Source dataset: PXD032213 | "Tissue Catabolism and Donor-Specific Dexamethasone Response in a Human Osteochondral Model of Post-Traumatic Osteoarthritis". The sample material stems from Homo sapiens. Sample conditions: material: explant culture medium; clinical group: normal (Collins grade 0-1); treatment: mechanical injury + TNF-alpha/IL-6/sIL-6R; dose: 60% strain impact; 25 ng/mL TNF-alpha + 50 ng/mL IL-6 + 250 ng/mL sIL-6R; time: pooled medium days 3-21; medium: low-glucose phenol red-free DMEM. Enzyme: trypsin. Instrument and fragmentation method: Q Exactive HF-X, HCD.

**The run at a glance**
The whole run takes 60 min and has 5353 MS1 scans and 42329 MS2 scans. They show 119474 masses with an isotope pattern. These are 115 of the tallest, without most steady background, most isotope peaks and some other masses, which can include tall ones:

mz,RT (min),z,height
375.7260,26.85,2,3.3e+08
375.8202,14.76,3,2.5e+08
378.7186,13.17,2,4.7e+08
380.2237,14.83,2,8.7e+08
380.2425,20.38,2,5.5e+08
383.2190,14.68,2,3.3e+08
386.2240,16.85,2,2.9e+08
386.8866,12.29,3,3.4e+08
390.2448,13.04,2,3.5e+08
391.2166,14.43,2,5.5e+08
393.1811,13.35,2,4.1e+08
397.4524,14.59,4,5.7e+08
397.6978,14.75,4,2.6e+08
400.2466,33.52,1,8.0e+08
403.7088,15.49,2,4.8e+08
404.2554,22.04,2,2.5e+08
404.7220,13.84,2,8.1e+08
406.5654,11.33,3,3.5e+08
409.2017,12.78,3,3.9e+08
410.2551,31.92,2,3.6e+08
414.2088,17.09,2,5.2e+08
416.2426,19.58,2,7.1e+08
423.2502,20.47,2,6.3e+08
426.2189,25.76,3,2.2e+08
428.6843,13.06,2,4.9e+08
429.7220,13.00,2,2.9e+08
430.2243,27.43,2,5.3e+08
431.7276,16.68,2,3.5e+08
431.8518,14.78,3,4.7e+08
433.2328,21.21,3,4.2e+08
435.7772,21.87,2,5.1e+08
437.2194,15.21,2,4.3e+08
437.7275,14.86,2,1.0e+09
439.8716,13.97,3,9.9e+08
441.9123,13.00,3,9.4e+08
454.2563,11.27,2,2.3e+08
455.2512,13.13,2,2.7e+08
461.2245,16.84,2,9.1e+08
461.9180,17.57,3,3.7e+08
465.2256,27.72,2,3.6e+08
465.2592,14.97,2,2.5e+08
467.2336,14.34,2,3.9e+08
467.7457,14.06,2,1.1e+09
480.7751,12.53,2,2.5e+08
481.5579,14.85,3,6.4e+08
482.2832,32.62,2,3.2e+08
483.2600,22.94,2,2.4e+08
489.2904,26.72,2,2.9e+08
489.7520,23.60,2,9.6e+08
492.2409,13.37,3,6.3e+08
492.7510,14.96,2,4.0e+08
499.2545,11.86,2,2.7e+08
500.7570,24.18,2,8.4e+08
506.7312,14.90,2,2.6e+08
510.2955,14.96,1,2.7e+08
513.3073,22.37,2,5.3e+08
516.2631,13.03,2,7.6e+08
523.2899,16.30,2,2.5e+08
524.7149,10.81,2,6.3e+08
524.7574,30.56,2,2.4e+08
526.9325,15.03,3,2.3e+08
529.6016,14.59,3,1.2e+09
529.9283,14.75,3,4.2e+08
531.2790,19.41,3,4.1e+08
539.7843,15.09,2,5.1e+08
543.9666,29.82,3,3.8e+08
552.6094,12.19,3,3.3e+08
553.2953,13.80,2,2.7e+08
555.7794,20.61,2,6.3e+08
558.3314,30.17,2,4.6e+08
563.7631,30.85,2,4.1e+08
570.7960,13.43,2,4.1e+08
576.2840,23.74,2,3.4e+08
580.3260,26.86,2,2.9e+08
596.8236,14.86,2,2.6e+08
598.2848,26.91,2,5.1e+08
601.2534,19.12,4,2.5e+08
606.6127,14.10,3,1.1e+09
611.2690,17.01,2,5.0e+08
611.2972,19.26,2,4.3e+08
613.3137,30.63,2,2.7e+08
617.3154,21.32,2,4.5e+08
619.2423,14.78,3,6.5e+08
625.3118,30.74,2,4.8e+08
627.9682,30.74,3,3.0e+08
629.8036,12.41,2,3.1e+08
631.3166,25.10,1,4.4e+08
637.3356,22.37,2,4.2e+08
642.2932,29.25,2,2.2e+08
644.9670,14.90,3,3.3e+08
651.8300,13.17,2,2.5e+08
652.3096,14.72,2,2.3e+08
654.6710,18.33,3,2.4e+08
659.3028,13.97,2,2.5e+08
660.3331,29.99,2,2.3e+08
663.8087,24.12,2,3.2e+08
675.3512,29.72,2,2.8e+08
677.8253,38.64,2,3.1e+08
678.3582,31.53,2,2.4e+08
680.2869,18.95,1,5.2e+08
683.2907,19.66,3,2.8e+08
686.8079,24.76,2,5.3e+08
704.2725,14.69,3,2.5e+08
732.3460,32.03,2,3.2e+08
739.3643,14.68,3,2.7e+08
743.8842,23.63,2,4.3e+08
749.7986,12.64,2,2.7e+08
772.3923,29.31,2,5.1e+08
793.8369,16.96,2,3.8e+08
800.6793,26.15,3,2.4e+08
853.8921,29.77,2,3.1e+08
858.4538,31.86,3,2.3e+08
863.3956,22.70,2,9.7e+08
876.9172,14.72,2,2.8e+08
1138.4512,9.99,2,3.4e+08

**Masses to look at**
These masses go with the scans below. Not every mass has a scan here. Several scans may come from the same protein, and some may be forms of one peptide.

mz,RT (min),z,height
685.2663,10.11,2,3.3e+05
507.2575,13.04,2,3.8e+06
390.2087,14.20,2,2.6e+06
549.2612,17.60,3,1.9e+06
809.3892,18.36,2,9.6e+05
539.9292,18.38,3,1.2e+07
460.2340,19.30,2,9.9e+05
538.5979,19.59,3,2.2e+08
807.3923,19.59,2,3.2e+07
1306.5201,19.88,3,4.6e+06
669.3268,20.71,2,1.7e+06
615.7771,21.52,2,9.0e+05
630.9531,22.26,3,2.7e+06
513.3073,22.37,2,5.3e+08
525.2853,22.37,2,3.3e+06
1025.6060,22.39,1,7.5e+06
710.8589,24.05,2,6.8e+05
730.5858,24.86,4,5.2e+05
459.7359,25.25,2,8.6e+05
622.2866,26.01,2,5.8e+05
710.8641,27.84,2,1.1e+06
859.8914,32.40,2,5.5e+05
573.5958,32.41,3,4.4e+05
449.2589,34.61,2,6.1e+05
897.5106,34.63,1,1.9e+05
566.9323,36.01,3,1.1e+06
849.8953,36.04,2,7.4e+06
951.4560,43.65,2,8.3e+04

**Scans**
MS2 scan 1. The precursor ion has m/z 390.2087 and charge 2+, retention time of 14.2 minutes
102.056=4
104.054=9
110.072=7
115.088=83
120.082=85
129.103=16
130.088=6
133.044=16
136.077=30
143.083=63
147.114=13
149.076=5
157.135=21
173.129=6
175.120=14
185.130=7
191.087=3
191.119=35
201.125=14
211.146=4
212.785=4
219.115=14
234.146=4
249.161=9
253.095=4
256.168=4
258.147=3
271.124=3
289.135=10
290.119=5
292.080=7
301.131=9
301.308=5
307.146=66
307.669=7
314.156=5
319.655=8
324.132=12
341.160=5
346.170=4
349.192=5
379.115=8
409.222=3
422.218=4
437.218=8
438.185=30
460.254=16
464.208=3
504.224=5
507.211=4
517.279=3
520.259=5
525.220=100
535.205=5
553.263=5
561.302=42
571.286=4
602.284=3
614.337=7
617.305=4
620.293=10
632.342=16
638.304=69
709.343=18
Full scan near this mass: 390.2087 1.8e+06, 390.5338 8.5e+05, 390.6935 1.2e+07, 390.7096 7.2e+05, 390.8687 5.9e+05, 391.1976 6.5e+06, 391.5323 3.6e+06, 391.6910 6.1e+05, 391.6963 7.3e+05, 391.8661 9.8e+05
Peptide matches:
#1 FATGVER - 95%
Peak annotations: 175.12: y1+, 460.25: y4+, 561.30: y5+, 632.34: y6+, 219.12: b2+, 307.67: y6-H2O++, 191.12: a2+, 258.15: internal-TGV, 102.06: imm. E, 120.08: imm. F

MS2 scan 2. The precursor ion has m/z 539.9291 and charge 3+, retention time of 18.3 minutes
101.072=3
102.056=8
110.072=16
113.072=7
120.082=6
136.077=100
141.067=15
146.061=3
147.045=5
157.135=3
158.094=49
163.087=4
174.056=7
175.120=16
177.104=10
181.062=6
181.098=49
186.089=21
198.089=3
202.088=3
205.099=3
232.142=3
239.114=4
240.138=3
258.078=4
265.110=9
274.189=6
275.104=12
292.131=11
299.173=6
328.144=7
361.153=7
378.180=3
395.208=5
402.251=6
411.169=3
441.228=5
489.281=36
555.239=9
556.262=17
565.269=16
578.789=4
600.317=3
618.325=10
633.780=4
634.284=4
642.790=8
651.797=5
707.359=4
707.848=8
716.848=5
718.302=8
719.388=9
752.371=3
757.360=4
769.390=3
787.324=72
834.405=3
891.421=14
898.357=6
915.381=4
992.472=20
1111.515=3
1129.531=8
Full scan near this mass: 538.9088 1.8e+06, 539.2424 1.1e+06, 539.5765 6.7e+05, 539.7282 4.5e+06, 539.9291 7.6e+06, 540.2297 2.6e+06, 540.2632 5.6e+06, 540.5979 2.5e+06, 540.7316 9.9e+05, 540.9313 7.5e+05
Peptide matches:
#1 NALW(+3.99)HTGDTESQVR - 90%
Peak annotations: 175.12: y1+, 274.19: y2+, 402.25: y3+, 489.28: y4+, 618.33: y5+, 834.41: y7+, 891.42: y8+, 992.47: y9+, 1129.53: y10+, 565.27: y10++, 716.85: y12++, 752.37: y13++, 186.09: b2+, 299.17: b3+, 600.32: y5-H2O+, 1111.52: y10-H2O+, 556.26: y10-H2O++, 651.80: y11-NH3++, 707.85: y12-H2O++, 158.09: a2+, 441.23: internal-LW(+3.99)H, 101.07: imm. Q, 102.06: imm. E, 110.07: imm. H

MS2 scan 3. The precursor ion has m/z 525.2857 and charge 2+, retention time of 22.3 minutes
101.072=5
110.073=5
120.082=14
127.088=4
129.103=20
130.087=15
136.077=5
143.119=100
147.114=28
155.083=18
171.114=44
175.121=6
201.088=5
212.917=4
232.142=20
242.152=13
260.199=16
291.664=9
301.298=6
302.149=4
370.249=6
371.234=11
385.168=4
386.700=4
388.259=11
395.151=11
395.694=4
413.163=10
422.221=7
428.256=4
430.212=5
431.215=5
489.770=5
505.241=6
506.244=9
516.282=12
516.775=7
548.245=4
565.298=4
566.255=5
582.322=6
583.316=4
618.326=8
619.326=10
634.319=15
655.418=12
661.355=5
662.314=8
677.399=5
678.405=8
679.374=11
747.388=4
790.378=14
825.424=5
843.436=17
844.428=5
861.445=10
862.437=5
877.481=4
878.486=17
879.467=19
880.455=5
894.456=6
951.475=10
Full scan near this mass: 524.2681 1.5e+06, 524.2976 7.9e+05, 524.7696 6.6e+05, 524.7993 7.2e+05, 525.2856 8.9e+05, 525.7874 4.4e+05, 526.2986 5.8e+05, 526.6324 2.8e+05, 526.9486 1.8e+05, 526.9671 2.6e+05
Peptide matches:
#1 AVAEPGIQLK, carrying an aluminium ion in place of three protons (+23.958 Da) at an undetermined site - 90%
Peak annotations: 147.11: y1+, 260.20: y2+, 388.26: y3+, 655.42: y6+, 879.47: y8+, 489.77: y9++, 171.11: b2+, 242.15: b3+, 395.15: b4+, 662.31: b7+, 790.38: b8+, 129.10: y1-H2O+, 130.09: y1-NH3+, 370.25: y3-H2O+, 371.23: y3-NH3+, 861.45: y8-H2O+, 862.44: y8-NH3+, 143.12: a2+, 634.32: a7+, 516.28: precursor-H2O++, 516.78: precursor-NH3++, 127.09: internal-PG-CO, 155.08: internal-PG, 101.07: imm. Q

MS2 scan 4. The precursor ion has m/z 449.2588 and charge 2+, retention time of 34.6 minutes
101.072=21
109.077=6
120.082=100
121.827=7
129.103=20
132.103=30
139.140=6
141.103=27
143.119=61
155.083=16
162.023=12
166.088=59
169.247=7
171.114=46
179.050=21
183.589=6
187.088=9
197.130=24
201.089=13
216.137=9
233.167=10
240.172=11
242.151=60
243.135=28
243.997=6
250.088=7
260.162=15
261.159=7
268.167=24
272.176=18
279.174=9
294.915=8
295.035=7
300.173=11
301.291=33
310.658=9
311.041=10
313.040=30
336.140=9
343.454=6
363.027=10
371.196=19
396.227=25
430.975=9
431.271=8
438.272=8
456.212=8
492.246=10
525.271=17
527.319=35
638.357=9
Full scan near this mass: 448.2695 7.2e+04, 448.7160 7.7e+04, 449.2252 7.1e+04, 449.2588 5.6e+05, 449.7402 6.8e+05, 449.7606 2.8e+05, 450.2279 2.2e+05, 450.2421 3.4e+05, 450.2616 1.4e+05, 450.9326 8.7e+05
Peptide matches:
#1 AVAEPGIQL - 99%
Peak annotations: 132.10: y1+, 260.16: y2+, 527.32: y5+, 171.11: b2+, 242.15: b3+, 371.20: b4+, 525.27: b6+, 638.36: b7+, 243.14: y2-NH3+, 143.12: a2+, 268.17: internal-PGI, 396.23: internal-PGIQ, 101.07: imm. Q

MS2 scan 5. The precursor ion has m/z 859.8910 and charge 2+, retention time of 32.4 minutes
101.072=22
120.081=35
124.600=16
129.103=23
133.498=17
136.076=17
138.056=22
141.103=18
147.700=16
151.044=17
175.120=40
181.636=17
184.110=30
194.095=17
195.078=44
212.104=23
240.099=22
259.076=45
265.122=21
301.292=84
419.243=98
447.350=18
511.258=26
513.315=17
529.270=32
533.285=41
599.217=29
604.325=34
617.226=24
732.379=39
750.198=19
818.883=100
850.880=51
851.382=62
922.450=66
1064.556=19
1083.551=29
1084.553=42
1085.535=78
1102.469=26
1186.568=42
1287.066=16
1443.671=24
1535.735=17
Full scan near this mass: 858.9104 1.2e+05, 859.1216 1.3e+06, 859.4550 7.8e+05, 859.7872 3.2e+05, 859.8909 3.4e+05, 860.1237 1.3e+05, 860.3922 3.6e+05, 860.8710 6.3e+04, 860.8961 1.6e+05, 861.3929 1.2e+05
Peptide matches:
#1 QM(+15.99)EQTYW(+3.99)QANPFR - 90%
Peak annotations: 175.12: y1+, 419.24: y3+, 533.29: y4+, 604.33: y5+, 732.38: y6+, 922.45: y7+, 1085.54: y8+, 1186.57: y9+, 1443.67: y11+, 212.10: b2-CH4SO+, 259.08: b2-NH3+, 617.23: b5-NH3+, 101.07: a1+, 850.88: precursor-H2O++, 851.38: precursor-NH3++, 120.08: imm. F, 136.08: imm. Y

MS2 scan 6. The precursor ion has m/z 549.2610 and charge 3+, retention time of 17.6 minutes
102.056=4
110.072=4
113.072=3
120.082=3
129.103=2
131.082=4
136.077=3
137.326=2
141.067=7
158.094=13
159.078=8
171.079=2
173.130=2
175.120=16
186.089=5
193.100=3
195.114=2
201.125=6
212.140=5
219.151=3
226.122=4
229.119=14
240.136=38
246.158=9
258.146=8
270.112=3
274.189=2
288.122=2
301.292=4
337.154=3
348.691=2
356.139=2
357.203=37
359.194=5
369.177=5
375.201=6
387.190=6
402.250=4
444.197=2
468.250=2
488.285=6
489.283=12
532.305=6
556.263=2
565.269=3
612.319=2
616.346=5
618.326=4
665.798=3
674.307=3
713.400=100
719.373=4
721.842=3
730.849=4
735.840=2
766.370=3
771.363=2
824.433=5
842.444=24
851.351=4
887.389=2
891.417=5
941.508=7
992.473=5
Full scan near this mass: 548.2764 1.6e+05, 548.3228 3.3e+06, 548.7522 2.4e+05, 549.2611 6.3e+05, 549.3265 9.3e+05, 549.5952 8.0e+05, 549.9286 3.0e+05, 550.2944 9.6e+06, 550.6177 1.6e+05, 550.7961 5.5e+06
Compared with scan 2, this peptide measures about 28.00 Da heavier. Recurring here: scan 2's y1+, y2+, y3+, y4+, y5+, y8+, y9+ and y10++. Shifted by that mass, divided by the ion's charge: that scan's y12++ to 730.85, y13++ to 766.37.
Peptide matches:
#1 NALW(+31.99)HTGDTESQVR - 90%
Peak annotations: 175.12: y1+, 274.19: y2+, 402.25: y3+, 489.28: y4+, 618.33: y5+, 719.37: y6+, 891.42: y8+, 992.47: y9+, 565.27: y10++, 674.31: y11++, 730.85: y12++, 766.37: y13++, 186.09: b2+, 556.26: y10-H2O++, 665.80: y11-NH3++, 721.84: y12-H2O++, 369.18: b6-H2O++, 158.09: a2+, 102.06: imm. E, 110.07: imm. H

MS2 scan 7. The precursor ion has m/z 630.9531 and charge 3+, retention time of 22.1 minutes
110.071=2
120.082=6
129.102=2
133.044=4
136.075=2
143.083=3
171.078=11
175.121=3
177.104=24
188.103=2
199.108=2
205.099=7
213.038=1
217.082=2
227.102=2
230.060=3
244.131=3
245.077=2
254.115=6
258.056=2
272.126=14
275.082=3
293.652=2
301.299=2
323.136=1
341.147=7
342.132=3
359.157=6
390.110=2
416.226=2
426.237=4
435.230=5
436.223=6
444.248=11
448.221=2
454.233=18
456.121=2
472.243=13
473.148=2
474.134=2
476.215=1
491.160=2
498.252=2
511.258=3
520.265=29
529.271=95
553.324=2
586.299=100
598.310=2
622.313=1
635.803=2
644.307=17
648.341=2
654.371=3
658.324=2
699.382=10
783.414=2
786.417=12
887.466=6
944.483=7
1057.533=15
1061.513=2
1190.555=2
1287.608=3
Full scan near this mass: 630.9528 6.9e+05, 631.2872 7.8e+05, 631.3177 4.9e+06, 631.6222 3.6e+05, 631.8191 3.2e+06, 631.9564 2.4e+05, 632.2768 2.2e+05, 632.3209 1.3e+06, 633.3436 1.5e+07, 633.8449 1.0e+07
Peptide matches:
#1 C(+57.02)NDTIPEDYETHQLR - 90%
Peak annotations: 175.12: y1+, 553.32: y4+, 654.37: y5+, 783.41: y6+, 1061.51: y8+, 1190.56: y9+, 1287.61: y10+, 644.31: y10++, 275.08: b2+, 390.11: b3+, 491.16: b4+, 635.80: y10-NH3++, 258.06: b2-NH3+, 473.15: b4-H2O+, 474.13: b4-NH3+, 133.04: a1+, 110.07: imm. H, 136.08: imm. Y

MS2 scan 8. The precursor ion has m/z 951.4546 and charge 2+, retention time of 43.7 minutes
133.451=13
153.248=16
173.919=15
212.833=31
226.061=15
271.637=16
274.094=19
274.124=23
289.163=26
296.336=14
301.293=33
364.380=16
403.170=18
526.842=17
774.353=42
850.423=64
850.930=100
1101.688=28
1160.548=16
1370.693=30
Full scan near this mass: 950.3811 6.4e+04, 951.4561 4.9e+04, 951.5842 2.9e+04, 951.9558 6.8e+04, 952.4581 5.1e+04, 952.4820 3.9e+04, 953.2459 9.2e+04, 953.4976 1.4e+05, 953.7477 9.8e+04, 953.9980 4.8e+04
Peptide matches:
#1 LC(+57.02)EEPIC(+57.02)ILPC(+57.02)LN(+0.98)GGR - 85%
Peak annotations: 289.16: y3+, 774.35: y7+, 1160.55: y10+, 1370.69: y12+, 274.12: b2+, 403.17: b3+

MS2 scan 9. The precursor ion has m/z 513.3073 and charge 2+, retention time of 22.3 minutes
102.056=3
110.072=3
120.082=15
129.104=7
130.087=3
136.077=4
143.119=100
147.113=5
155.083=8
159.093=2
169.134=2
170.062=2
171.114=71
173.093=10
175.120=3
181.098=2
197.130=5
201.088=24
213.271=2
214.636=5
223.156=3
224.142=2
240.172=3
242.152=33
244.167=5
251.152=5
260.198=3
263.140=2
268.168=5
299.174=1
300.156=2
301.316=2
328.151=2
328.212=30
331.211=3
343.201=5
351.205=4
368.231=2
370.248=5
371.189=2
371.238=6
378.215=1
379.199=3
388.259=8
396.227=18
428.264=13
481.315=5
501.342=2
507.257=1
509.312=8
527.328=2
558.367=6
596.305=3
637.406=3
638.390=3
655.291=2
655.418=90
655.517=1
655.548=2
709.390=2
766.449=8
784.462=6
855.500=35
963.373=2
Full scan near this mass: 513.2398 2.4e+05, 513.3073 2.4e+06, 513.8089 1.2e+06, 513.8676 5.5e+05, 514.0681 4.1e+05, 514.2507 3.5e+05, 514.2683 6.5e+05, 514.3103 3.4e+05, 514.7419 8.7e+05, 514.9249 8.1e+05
Against scan 3, this peptide measures about 23.96 Da lighter. The peaks in common include that scan's b2+, b3+, y1+, y2+, y3+ and y6+. Shifted by that mass: scan 3's y8+ to 855.50.
Peptide matches:
#1 AVAEPGIQLK - 99%
Peak annotations: 147.11: y1+, 260.20: y2+, 388.26: y3+, 501.34: y4+, 558.37: y5+, 655.42: y6+, 328.21: y6++, 784.46: y7+, 855.50: y8+, 171.11: b2+, 242.15: b3+, 129.10: y1-H2O+, 130.09: y1-NH3+, 370.25: y3-H2O+, 638.39: y6-NH3+, 766.45: y7-H2O+, 224.14: b3-H2O+, 507.26: b6-H2O+, 143.12: a2+, 155.08: internal-PG, 173.09: internal-AE-CO, 201.09: internal-AE, 268.17: internal-PGI, 299.17: internal-GIQ, 300.16: internal-VAE, 396.23: internal-PGIQ, 509.31: internal-PGIQL, 102.06: imm. E

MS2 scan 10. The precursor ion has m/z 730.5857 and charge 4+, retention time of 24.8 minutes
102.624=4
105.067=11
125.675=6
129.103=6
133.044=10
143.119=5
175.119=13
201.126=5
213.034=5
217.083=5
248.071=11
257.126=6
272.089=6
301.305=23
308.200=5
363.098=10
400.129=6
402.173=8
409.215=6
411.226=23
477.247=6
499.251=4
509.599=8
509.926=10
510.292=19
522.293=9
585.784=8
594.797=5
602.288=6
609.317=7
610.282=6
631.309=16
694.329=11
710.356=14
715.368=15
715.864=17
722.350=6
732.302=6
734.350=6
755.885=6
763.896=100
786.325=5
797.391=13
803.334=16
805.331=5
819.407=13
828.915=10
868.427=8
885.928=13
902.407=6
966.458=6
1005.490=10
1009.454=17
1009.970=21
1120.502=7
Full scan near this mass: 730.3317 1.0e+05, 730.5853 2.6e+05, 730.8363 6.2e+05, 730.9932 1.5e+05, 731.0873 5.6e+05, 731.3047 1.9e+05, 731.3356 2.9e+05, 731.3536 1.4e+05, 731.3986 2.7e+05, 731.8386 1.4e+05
Peptide matches:
#1 SDQQC(+57.02)LAVSC(+57.02)DEPPIVDHASPETAHR - 90%
Peak annotations: 175.12: y1+, 710.36: y6+, 797.39: y7+, 868.43: y8+, 1005.49: y9+, 1120.50: y10+, 715.37: y13++, 477.25: y13+++, 763.90: y14++, 509.60: y14+++, 885.93: y16++, 1009.45: y18++, 732.30: b6+, 803.33: b7+, 902.41: b8+, 819.41: y15-H2O++, 248.07: internal-SC(+57.02), 257.13: internal-QQ, 308.20: internal-PPI, 363.10: internal-SC(+57.02)D, 522.29: internal-PPIVD, 133.04: imm. C(cam), 715.86: y13++ isotope

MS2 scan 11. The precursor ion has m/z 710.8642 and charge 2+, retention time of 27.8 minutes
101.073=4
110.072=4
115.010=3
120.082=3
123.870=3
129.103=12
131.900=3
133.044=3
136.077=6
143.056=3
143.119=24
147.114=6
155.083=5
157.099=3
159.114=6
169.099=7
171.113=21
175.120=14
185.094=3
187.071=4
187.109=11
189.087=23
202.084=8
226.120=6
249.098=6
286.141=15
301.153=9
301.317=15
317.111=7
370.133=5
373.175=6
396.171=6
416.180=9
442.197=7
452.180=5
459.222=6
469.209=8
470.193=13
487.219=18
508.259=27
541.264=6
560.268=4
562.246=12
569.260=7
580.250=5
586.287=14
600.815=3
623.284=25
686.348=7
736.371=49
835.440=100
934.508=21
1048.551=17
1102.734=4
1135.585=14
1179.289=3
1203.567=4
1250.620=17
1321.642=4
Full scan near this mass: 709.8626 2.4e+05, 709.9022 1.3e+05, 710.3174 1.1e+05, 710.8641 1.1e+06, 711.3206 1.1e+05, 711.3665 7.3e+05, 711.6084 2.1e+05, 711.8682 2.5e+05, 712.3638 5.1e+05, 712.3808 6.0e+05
Peptide matches:
#1 VADSNVVLDTTMR - 99%
Peak annotations: 175.12: y1+, 508.26: y4+, 623.28: y5+, 736.37: y6+, 835.44: y7+, 934.51: y8+, 1048.55: y9+, 1135.59: y10+, 1250.62: y11+, 1321.64: y12+, 171.11: b2+, 286.14: b3+, 373.18: b4+, 487.22: b5+, 586.29: b6+, 469.21: b5-H2O+, 470.19: b5-NH3+, 569.26: b6-NH3+, 143.12: a2+, 459.22: a5+, 187.07: internal-AD, 202.08: internal-SN, 301.15: internal-SNV, 317.11: internal-DSN, 416.18: internal-DSNV

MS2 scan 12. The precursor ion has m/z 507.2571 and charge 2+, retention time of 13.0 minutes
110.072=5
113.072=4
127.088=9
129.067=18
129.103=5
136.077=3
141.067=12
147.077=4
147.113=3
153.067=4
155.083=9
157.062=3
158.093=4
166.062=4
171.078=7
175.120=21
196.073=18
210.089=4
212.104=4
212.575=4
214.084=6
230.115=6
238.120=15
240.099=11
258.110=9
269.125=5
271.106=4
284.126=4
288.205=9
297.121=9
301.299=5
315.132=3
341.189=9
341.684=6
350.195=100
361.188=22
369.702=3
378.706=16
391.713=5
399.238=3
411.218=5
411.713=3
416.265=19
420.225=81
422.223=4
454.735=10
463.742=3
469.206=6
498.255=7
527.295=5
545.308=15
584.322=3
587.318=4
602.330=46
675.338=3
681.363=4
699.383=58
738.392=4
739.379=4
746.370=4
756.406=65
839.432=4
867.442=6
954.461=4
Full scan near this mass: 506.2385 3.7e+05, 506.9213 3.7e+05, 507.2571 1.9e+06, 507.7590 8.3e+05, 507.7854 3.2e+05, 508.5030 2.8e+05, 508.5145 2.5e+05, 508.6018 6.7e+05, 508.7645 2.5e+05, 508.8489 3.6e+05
Peptide matches:
#1 SST(-18.01)GPGEQLR - 75%
#2 SS(-18.01)TGPGEQLR - 10%
The site of the modification is ambiguous.
Peak annotations, assuming the first: 175.12: y1+, 288.21: y2+, 416.27: y3+, 545.31: y4+, 602.33: y5+, 699.38: y6+, 350.20: y6++, 756.41: y7+, 378.71: y7++, 420.23: y8++, 463.74: y9++, 258.11: b3+, 315.13: b4+, 469.21: b6+, 158.09: y1-NH3+, 399.24: y3-NH3+, 527.30: y4-H2O+, 584.32: y5-H2O+, 341.19: y6-H2O++, 341.68: y6-NH3++, 738.39: y7-H2O+, 739.38: y7-NH3+, 369.70: y7-H2O++, 411.22: y8-H2O++, 411.71: y8-NH3++, 454.74: y9-H2O++, 157.06: b2-H2O+, 240.10: b3-H2O+, 297.12: b4-H2O+, 147.08: a2+, 230.12: a3+, 498.26: precursor-H2O++, 113.07: internal-T(-18.01)G-CO, 127.09: internal-GP-CO, 141.07: internal-T(-18.01)G, 153.07: internal-ST(-18.01)-H2O, 155.08: internal-GP, 171.08: internal-ST(-18.01), 212.10: internal-GPG, 238.12: internal-T(-18.01)GP, 284.13: internal-PGE

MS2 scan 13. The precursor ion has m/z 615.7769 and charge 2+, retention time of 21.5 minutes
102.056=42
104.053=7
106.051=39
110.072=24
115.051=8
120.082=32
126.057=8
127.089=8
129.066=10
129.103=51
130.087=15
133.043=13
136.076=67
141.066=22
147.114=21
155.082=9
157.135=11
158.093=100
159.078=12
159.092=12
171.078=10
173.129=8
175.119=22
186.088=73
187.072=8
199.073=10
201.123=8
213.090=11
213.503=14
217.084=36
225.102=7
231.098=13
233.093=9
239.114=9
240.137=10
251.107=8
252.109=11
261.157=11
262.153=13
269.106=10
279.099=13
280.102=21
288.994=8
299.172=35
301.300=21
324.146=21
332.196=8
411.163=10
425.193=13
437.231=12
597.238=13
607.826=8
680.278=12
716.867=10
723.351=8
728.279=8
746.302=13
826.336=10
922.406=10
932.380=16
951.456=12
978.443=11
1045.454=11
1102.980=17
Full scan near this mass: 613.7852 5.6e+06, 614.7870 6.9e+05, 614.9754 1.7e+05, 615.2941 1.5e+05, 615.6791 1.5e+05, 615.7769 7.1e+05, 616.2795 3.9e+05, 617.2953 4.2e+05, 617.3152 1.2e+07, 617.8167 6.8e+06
Peptide matches:
#1 NALWHTGDTES - 99%
Peak annotations: 106.05: y1+, 746.30: y7+, 932.38: y8+, 1045.45: y9+, 186.09: b2+, 299.17: b3+, 723.35: b6+, 217.08: y2-H2O+, 728.28: y7-H2O+, 978.44: b9-H2O+, 158.09: a2+, 411.16: internal-HTGD, 425.19: internal-WHT, 437.23: internal-LWH, 102.06: imm. E, 110.07: imm. H, 159.09: imm. W

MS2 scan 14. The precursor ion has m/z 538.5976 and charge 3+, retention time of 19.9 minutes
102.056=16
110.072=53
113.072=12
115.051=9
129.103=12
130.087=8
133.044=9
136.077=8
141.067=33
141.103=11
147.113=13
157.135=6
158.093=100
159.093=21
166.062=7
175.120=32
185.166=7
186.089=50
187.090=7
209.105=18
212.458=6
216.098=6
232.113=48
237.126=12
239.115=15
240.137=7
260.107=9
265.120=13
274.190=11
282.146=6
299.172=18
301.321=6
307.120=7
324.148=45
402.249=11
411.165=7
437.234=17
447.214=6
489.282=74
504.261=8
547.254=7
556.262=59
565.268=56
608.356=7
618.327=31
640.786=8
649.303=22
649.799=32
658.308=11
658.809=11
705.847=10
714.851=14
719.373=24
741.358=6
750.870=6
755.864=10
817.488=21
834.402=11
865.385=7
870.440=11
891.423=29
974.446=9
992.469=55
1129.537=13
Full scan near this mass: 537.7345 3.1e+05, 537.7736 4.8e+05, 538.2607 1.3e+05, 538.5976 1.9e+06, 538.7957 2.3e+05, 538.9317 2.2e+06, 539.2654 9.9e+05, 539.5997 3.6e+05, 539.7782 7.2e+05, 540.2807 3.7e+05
Against scan 2, the neutral mass is about 3.99 Da lighter. Recurring here: scan 2's y3+, y4+, y5+, y7+, y8+, y9+, y10+ and y10++. Moved by the same mass, divided by the ion's charge: that scan's y12++ to 714.85.
Peptide matches:
#1 NALWHTGDTESQVR - 99%
Peak annotations: 175.12: y1+, 274.19: y2+, 402.25: y3+, 489.28: y4+, 618.33: y5+, 719.37: y6+, 834.40: y7+, 891.42: y8+, 992.47: y9+, 1129.54: y10+, 565.27: y10++, 658.31: y11++, 714.85: y12++, 186.09: b2+, 299.17: b3+, 556.26: y10-H2O++, 649.30: y11-H2O++, 649.80: y11-NH3++, 705.85: y12-H2O++, 282.15: b3-NH3+, 158.09: a2+, 216.10: internal-SQ, 239.12: internal-HT, 324.15: internal-WH, 411.17: internal-HTGD, 437.23: internal-LWH, 102.06: imm. E, 110.07: imm. H, 159.09: imm. W, 187.09: b2+ isotope, 658.81: y11++ isotope

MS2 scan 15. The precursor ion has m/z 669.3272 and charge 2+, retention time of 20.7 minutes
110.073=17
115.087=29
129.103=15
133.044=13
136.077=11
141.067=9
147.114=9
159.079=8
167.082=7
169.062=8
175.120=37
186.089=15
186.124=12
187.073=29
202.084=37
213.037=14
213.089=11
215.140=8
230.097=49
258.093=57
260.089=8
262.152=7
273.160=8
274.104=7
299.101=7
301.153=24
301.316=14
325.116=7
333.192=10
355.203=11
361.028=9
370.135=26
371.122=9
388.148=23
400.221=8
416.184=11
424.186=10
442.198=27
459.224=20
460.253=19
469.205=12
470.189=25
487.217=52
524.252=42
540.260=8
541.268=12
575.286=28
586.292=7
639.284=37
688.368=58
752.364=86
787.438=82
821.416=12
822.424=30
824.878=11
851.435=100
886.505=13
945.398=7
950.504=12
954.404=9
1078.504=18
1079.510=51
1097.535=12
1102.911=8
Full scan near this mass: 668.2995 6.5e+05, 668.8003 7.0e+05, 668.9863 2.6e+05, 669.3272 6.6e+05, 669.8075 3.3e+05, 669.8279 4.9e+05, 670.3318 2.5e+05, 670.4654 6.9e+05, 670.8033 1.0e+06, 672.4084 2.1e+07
Relative to scan 11, the neutral mass is about 83.07 Da lighter. Shared peaks include that scan's y1+. Shifted by that mass: that scan's y7+ to 752.36 (y6+ here), y8+ to 851.44 (y7+ here).
Peptide matches:
#1 ADSNVVLDTTM(+15.99)R - 99%
Peak annotations: 175.12: y1+, 524.25: y4+, 639.28: y5+, 752.36: y6+, 851.44: y7+, 950.50: y8+, 187.07: b2+, 274.10: b3+, 388.15: b4+, 487.22: b5+, 586.29: b6+, 460.25: y4-CH4SO+, 575.29: y5-CH4SO+, 688.37: y6-CH4SO+, 787.44: y7-CH4SO+, 886.51: y8-CH4SO+, 169.06: b2-H2O+, 370.14: b4-H2O+, 371.12: b4-NH3+, 469.21: b5-H2O+, 470.19: b5-NH3+, 159.08: a2+, 459.22: a5+, 301.15: internal-SNV, 400.22: internal-SNVV

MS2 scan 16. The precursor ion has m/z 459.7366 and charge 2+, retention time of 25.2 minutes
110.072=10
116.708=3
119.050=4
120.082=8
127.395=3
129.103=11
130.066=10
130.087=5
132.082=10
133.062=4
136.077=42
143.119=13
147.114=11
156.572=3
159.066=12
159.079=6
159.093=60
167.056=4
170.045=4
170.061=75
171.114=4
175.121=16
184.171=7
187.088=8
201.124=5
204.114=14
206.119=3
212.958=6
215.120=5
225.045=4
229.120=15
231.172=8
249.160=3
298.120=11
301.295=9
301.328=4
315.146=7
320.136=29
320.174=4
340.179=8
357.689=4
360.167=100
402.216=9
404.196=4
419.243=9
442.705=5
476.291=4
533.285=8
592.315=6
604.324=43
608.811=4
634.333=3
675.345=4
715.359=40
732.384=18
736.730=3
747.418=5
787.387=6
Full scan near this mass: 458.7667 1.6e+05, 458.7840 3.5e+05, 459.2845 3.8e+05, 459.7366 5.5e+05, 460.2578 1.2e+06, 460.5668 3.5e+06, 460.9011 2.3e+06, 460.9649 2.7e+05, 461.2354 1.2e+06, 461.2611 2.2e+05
Against scan 5, the neutral mass is about 800.31 Da lighter. Recurring here: scan 5's y1+, y3+, y4+, y5+ and y6+.
Peptide matches:
#1 WQANPFR - 99%
Peak annotations: 175.12: y1+, 419.24: y3+, 533.29: y4+, 604.32: y5+, 732.38: y6+, 315.15: b2+, 402.22: y3-NH3+, 715.36: y6-NH3+, 298.12: b2-NH3+, 120.08: imm. F, 159.09: imm. W

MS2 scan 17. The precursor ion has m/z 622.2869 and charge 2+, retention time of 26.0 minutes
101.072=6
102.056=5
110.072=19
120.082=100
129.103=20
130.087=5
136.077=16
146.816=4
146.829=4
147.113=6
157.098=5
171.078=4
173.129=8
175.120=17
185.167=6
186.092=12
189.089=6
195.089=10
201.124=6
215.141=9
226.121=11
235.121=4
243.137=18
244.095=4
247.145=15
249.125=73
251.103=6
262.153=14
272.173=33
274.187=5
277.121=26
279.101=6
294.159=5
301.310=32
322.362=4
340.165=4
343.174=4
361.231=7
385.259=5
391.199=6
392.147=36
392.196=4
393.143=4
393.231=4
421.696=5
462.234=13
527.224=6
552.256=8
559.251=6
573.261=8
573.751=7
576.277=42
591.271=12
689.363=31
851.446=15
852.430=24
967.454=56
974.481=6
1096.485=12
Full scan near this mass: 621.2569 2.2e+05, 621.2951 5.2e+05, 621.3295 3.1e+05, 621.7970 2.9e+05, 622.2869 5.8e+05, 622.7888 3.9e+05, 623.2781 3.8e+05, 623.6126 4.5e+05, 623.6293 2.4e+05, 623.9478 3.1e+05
Peptide matches:
#1 FEDYLNAESR - 99%
Peak annotations: 175.12: y1+, 262.15: y2+, 391.20: y3+, 462.23: y4+, 576.28: y5+, 689.36: y6+, 852.43: y7+, 967.45: y8+, 277.12: b2+, 392.15: b3+, 559.25: y5-NH3+, 249.13: a2+, 251.10: internal-DY-CO, 279.10: internal-DY, 102.06: imm. E, 120.08: imm. F, 136.08: imm. Y

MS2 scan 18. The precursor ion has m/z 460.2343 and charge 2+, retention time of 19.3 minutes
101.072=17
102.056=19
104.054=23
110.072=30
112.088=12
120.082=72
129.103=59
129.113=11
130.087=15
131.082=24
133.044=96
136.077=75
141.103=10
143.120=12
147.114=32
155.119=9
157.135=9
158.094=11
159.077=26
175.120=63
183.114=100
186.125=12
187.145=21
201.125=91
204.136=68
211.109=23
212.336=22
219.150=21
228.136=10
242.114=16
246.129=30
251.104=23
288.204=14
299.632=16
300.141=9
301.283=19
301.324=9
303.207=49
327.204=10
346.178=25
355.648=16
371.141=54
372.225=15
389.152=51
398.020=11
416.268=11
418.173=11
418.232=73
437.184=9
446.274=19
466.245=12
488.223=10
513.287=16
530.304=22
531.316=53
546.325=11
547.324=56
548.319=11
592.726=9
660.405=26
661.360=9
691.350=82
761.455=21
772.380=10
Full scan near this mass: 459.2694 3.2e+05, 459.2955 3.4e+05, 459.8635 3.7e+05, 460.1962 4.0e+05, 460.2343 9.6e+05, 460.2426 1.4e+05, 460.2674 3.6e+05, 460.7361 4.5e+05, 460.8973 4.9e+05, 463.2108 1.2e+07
Peptide matches:
#1 EVC(+57.02)IDVGK - 99%
Peak annotations: 147.11: y1+, 204.14: y2+, 303.21: y3+, 418.23: y4+, 531.32: y5+, 691.35: y6+, 346.18: y6++, 389.15: b3+, 129.10: y1-H2O+, 130.09: y1-NH3+, 186.13: y2-H2O+, 211.11: b2-H2O+, 371.14: b3-H2O+, 102.06: a1+, 201.13: a2+, 488.22: internal-VC(+57.02)ID, 133.04: imm. C(cam)

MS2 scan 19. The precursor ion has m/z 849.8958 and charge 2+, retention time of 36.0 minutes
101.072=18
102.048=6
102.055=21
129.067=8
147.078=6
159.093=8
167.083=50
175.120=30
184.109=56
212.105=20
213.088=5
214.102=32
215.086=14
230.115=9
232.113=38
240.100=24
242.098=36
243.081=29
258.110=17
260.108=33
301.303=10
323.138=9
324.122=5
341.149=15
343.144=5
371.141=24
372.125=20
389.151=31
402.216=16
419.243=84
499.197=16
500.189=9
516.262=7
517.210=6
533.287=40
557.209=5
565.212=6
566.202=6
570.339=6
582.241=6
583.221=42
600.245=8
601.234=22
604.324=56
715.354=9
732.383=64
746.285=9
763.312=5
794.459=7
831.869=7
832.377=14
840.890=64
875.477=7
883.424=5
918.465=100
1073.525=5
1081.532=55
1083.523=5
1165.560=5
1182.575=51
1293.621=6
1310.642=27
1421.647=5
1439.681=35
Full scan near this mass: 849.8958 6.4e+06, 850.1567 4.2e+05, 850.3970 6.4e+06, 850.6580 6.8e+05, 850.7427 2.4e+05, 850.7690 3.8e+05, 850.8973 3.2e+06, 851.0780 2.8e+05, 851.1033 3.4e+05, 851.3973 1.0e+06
Against scan 16, this peptide measures about 780.32 Da heavier. The peaks in common include that scan's y1+, y3+, y4+, y5+ and y6+.
Peptide matches:
#1 QMEQTYWQANPFR - 99%
Peak annotations: 175.12: y1+, 419.24: y3+, 533.29: y4+, 604.32: y5+, 732.38: y6+, 918.47: y7+, 1081.53: y8+, 1182.58: y9+, 1310.64: y10+, 1439.68: y11+, 260.11: b2+, 389.15: b3+, 517.21: b4+, 402.22: y3-NH3+, 516.26: y4-NH3+, 715.35: y6-NH3+, 1165.56: y9-NH3+, 1293.62: y10-NH3+, 242.10: b2-H2O+, 243.08: b2-NH3+, 371.14: b3-H2O+, 372.13: b3-NH3+, 499.20: b4-H2O+, 500.19: b4-NH3+, 600.25: b5-H2O+, 601.23: b5-NH3+, 763.31: b6-H2O+, 101.07: a1+, 232.11: a2+, 840.89: precursor-H2O++, 184.11: internal-NP-CO, 212.11: internal-NP, 230.12: internal-QT, 240.10: internal-EQ-H2O, 258.11: internal-EQ, 102.06: imm. E, 159.09: imm. W

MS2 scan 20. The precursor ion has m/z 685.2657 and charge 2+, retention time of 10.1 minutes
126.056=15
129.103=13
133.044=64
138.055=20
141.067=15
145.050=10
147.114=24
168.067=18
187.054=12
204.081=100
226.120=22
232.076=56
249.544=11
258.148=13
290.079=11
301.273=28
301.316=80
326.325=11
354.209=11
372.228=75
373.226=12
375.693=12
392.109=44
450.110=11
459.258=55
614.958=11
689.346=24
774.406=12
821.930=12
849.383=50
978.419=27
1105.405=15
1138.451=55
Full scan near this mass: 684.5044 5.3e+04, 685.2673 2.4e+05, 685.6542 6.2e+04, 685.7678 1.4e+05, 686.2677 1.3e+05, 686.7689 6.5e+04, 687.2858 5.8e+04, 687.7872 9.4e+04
Peptide matches:
#1 C(+57.02)AC(+57.02)EC(+57.02)TESPQK - 99%
Peak annotations: 147.11: y1+, 372.23: y3+, 459.26: y4+, 689.35: y6+, 849.38: y7+, 978.42: y8+, 1138.45: y9+, 232.08: b2+, 392.11: b3+, 129.10: y1-H2O+, 258.15: y2-NH3+, 133.04: a1+, 204.08: a2+, 226.12: internal-PQ, 290.08: internal-C(+57.02)E, 450.11: internal-C(+57.02)EC(+57.02)

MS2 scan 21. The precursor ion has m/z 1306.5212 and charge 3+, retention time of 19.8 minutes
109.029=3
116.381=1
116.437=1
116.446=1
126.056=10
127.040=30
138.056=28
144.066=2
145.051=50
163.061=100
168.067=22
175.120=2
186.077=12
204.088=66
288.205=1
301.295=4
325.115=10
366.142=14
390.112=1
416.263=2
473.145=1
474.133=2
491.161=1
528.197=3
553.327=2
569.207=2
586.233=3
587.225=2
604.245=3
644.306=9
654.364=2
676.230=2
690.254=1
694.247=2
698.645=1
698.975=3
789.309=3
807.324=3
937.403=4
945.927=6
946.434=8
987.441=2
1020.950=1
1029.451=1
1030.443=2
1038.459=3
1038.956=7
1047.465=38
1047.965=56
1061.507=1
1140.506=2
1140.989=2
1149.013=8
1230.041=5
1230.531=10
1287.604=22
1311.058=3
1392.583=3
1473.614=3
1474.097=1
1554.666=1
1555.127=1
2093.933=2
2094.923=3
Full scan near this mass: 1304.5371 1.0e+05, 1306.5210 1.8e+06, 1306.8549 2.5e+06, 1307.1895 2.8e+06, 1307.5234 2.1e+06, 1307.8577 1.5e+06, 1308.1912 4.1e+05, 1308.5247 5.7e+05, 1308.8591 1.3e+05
Peptide matches:
#1 C(+57.02)NDTIPEDYETHQLR plus an N-glycan near 2027 Da; its composition is open - 90%
Peak annotations: 175.12: y1+, 288.21: y2+, 416.26: y3+, 553.33: y4+, 654.36: y5+, 1061.51: y8+, 1287.60: y10+, 644.31: y10++, 390.11: b3+, 491.16: b4+, 604.25: b5+, 473.15: b4-H2O+, 474.13: b4-NH3+, 586.23: b5-H2O+, 587.23: b5-NH3+, 138.06: oxonium HexNAc fragment, 144.07: oxonium HexNAc fragment, 168.07: oxonium HexNAc-2H2O, 186.08: oxonium HexNAc-H2O, 204.09: oxonium HexNAc, 366.14: oxonium HexHexNAc, 528.20: oxonium Hex2HexNAc, 698.65: Y1+++, 945.93: Y0++, 1047.47: Y1++, 1149.01: Y2++, 1230.04: Y3++, 1311.06: Y4++, 2093.93: Y1+, 698.98: Y1+++ isotope, 946.43: Y0++ isotope, 1047.97: Y1++ isotope, 2094.92: Y1+ isotope

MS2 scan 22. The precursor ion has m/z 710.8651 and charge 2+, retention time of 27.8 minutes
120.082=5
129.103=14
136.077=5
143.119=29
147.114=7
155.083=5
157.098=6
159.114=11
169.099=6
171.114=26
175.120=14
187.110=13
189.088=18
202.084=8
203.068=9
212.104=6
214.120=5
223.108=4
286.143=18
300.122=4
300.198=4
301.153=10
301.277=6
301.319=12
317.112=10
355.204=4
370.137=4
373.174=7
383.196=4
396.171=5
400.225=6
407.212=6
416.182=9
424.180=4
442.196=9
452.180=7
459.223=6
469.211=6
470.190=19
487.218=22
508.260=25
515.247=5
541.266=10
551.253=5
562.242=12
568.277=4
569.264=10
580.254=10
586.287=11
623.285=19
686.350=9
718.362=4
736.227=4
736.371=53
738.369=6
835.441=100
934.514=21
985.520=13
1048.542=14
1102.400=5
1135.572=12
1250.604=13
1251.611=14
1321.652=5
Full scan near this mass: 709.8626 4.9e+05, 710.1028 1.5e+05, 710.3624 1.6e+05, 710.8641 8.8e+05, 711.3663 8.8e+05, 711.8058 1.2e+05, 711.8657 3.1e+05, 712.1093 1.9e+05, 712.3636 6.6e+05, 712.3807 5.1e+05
Same precursor as scan 11 and at about the same time. The peaks in common include that scan's y5+, y6+, y7+, y8+, y9+, y10+, y11+ and y12+.
Peptide matches:
#1 VADSNVVLDTTMR - 99%
Peak annotations: 175.12: y1+, 407.21: y3+, 508.26: y4+, 623.29: y5+, 736.37: y6+, 835.44: y7+, 934.51: y8+, 1048.54: y9+, 1135.57: y10+, 1250.60: y11+, 1321.65: y12+, 171.11: b2+, 286.14: b3+, 373.17: b4+, 487.22: b5+, 586.29: b6+, 718.36: y6-H2O+, 469.21: b5-H2O+, 470.19: b5-NH3+, 568.28: b6-H2O+, 569.26: b6-NH3+, 143.12: a2+, 459.22: a5+, 202.08: internal-SN, 203.07: internal-DS, 214.12: internal-NV, 301.15: internal-SNV, 317.11: internal-DSN, 416.18: internal-DSNV, 1251.61: y11+ isotope

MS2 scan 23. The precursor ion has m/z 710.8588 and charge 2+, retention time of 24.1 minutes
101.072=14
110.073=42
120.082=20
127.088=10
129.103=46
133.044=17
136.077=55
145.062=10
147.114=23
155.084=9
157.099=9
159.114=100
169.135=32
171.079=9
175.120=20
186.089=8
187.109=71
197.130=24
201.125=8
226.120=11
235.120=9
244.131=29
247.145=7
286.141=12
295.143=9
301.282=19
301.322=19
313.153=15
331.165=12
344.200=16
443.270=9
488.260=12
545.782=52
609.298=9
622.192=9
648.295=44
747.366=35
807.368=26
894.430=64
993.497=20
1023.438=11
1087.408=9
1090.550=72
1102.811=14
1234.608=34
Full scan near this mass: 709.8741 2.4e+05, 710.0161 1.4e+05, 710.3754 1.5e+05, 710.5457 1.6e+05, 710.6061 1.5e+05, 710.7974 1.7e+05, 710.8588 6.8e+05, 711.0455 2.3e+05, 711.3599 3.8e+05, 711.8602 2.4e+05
Peptide matches:
#1 SVGSPVFVC(+57.02)QANR - 99%
Peak annotations: 175.12: y1+, 488.26: y4+, 648.30: y5+, 747.37: y6+, 894.43: y7+, 993.50: y8+, 1090.55: y9+, 545.78: y9++, 1234.61: y11+, 187.11: b2+, 244.13: b3+, 331.17: b4+, 609.30: y11-NH3++, 226.12: b3-H2O+, 313.15: b4-H2O+, 159.11: a2+, 129.10: internal-VG-CO, 145.06: internal-GS, 157.10: internal-VG, 169.14: internal-PV-CO, 186.09: internal-AN, 197.13: internal-PV, 247.15: internal-VF, 344.20: internal-PVF, 443.27: internal-PVFV, 101.07: imm. Q, 120.08: imm. F, 133.04: imm. C(cam)

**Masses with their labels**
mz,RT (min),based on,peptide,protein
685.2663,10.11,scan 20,C(+57.02)AC(+57.02)EC(+57.02)TESPQK,VEGFC
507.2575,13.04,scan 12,SST(-18.01)GPGEQLR (site uncertain),COMP
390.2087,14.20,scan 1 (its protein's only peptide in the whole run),FATGVER,COL6A2 (rests on one peptide)
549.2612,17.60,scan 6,NALW(+31.99)HTGDTESQVR,COMP
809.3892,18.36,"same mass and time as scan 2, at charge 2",NALW(+3.99)HTGDTESQVR,COMP
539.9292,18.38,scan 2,NALW(+3.99)HTGDTESQVR,COMP
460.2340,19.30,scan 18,EVC(+57.02)IDVGK,VEGFC
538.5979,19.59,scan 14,NALWHTGDTESQVR,COMP
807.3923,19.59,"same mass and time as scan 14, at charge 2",NALWHTGDTESQVR,COMP
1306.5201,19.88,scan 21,C(+57.02)NDTIPEDYETHQLR plus an N-glycan near 2027 Da; its composition is open,COMP
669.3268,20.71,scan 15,ADSNVVLDTTM(+15.99)R,COMP
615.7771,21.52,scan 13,NALWHTGDTES,COMP
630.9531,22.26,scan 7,C(+57.02)NDTIPEDYETHQLR,COMP
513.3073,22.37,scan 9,AVAEPGIQLK,COMP (or a close relative)
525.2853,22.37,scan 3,"AVAEPGIQLK plus an aluminium ion in place of three protons (+23.958 Da), site not determined",COMP (or a close relative)
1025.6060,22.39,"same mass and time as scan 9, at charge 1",AVAEPGIQLK,COMP (or a close relative)
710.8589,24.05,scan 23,SVGSPVFVC(+57.02)QANR,SVEP1
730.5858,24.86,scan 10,SDQQC(+57.02)LAVSC(+57.02)DEPPIVDHASPETAHR,SVEP1
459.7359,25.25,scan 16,WQANPFR,COMP
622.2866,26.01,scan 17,FEDYLNAESR,SEPTIN7
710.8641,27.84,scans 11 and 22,VADSNVVLDTTMR,COMP
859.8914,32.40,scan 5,QM(+15.99)EQTYW(+3.99)QANPFR,COMP
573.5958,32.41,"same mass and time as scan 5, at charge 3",QM(+15.99)EQTYW(+3.99)QANPFR,COMP
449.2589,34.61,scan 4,AVAEPGIQL,COMP (or a close relative)
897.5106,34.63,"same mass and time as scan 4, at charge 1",AVAEPGIQL,COMP (or a close relative)
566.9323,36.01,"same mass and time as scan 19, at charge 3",QMEQTYWQANPFR,COMP
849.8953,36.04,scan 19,QMEQTYWQANPFR,COMP
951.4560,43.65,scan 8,LC(+57.02)EEPIC(+57.02)ILPC(+57.02)LN(+0.98)GGR,SVEP1

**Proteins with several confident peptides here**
- Scans 2, 3, 4, 5, 6, 7, 9, 11, 12, 13, 14, 15, 16, 19, 21 and 22: 10 peptides of Cartilage oligomeric matrix protein (COMP, P49747). These scans cover residues 616-638, 642-665, 706-718 and 741-755 of its 757 residues. 2 of the peptides could also come from a close relative.
- Scans 8, 10 and 23: 3 peptides of Sushi, von Willebrand factor type A, EGF and pentraxin domain-containing protein 1 (SVEP1, Q4LDE5). These scans cover residues 2012-2037, 2237-2249 and 3498-3513 of its 3571 residues.
- Scans 18 and 20: 2 peptides of Vascular endothelial growth factor C (VEGFC, P49767). These scans cover residues 135-142 and 358-368 of its 419 residues.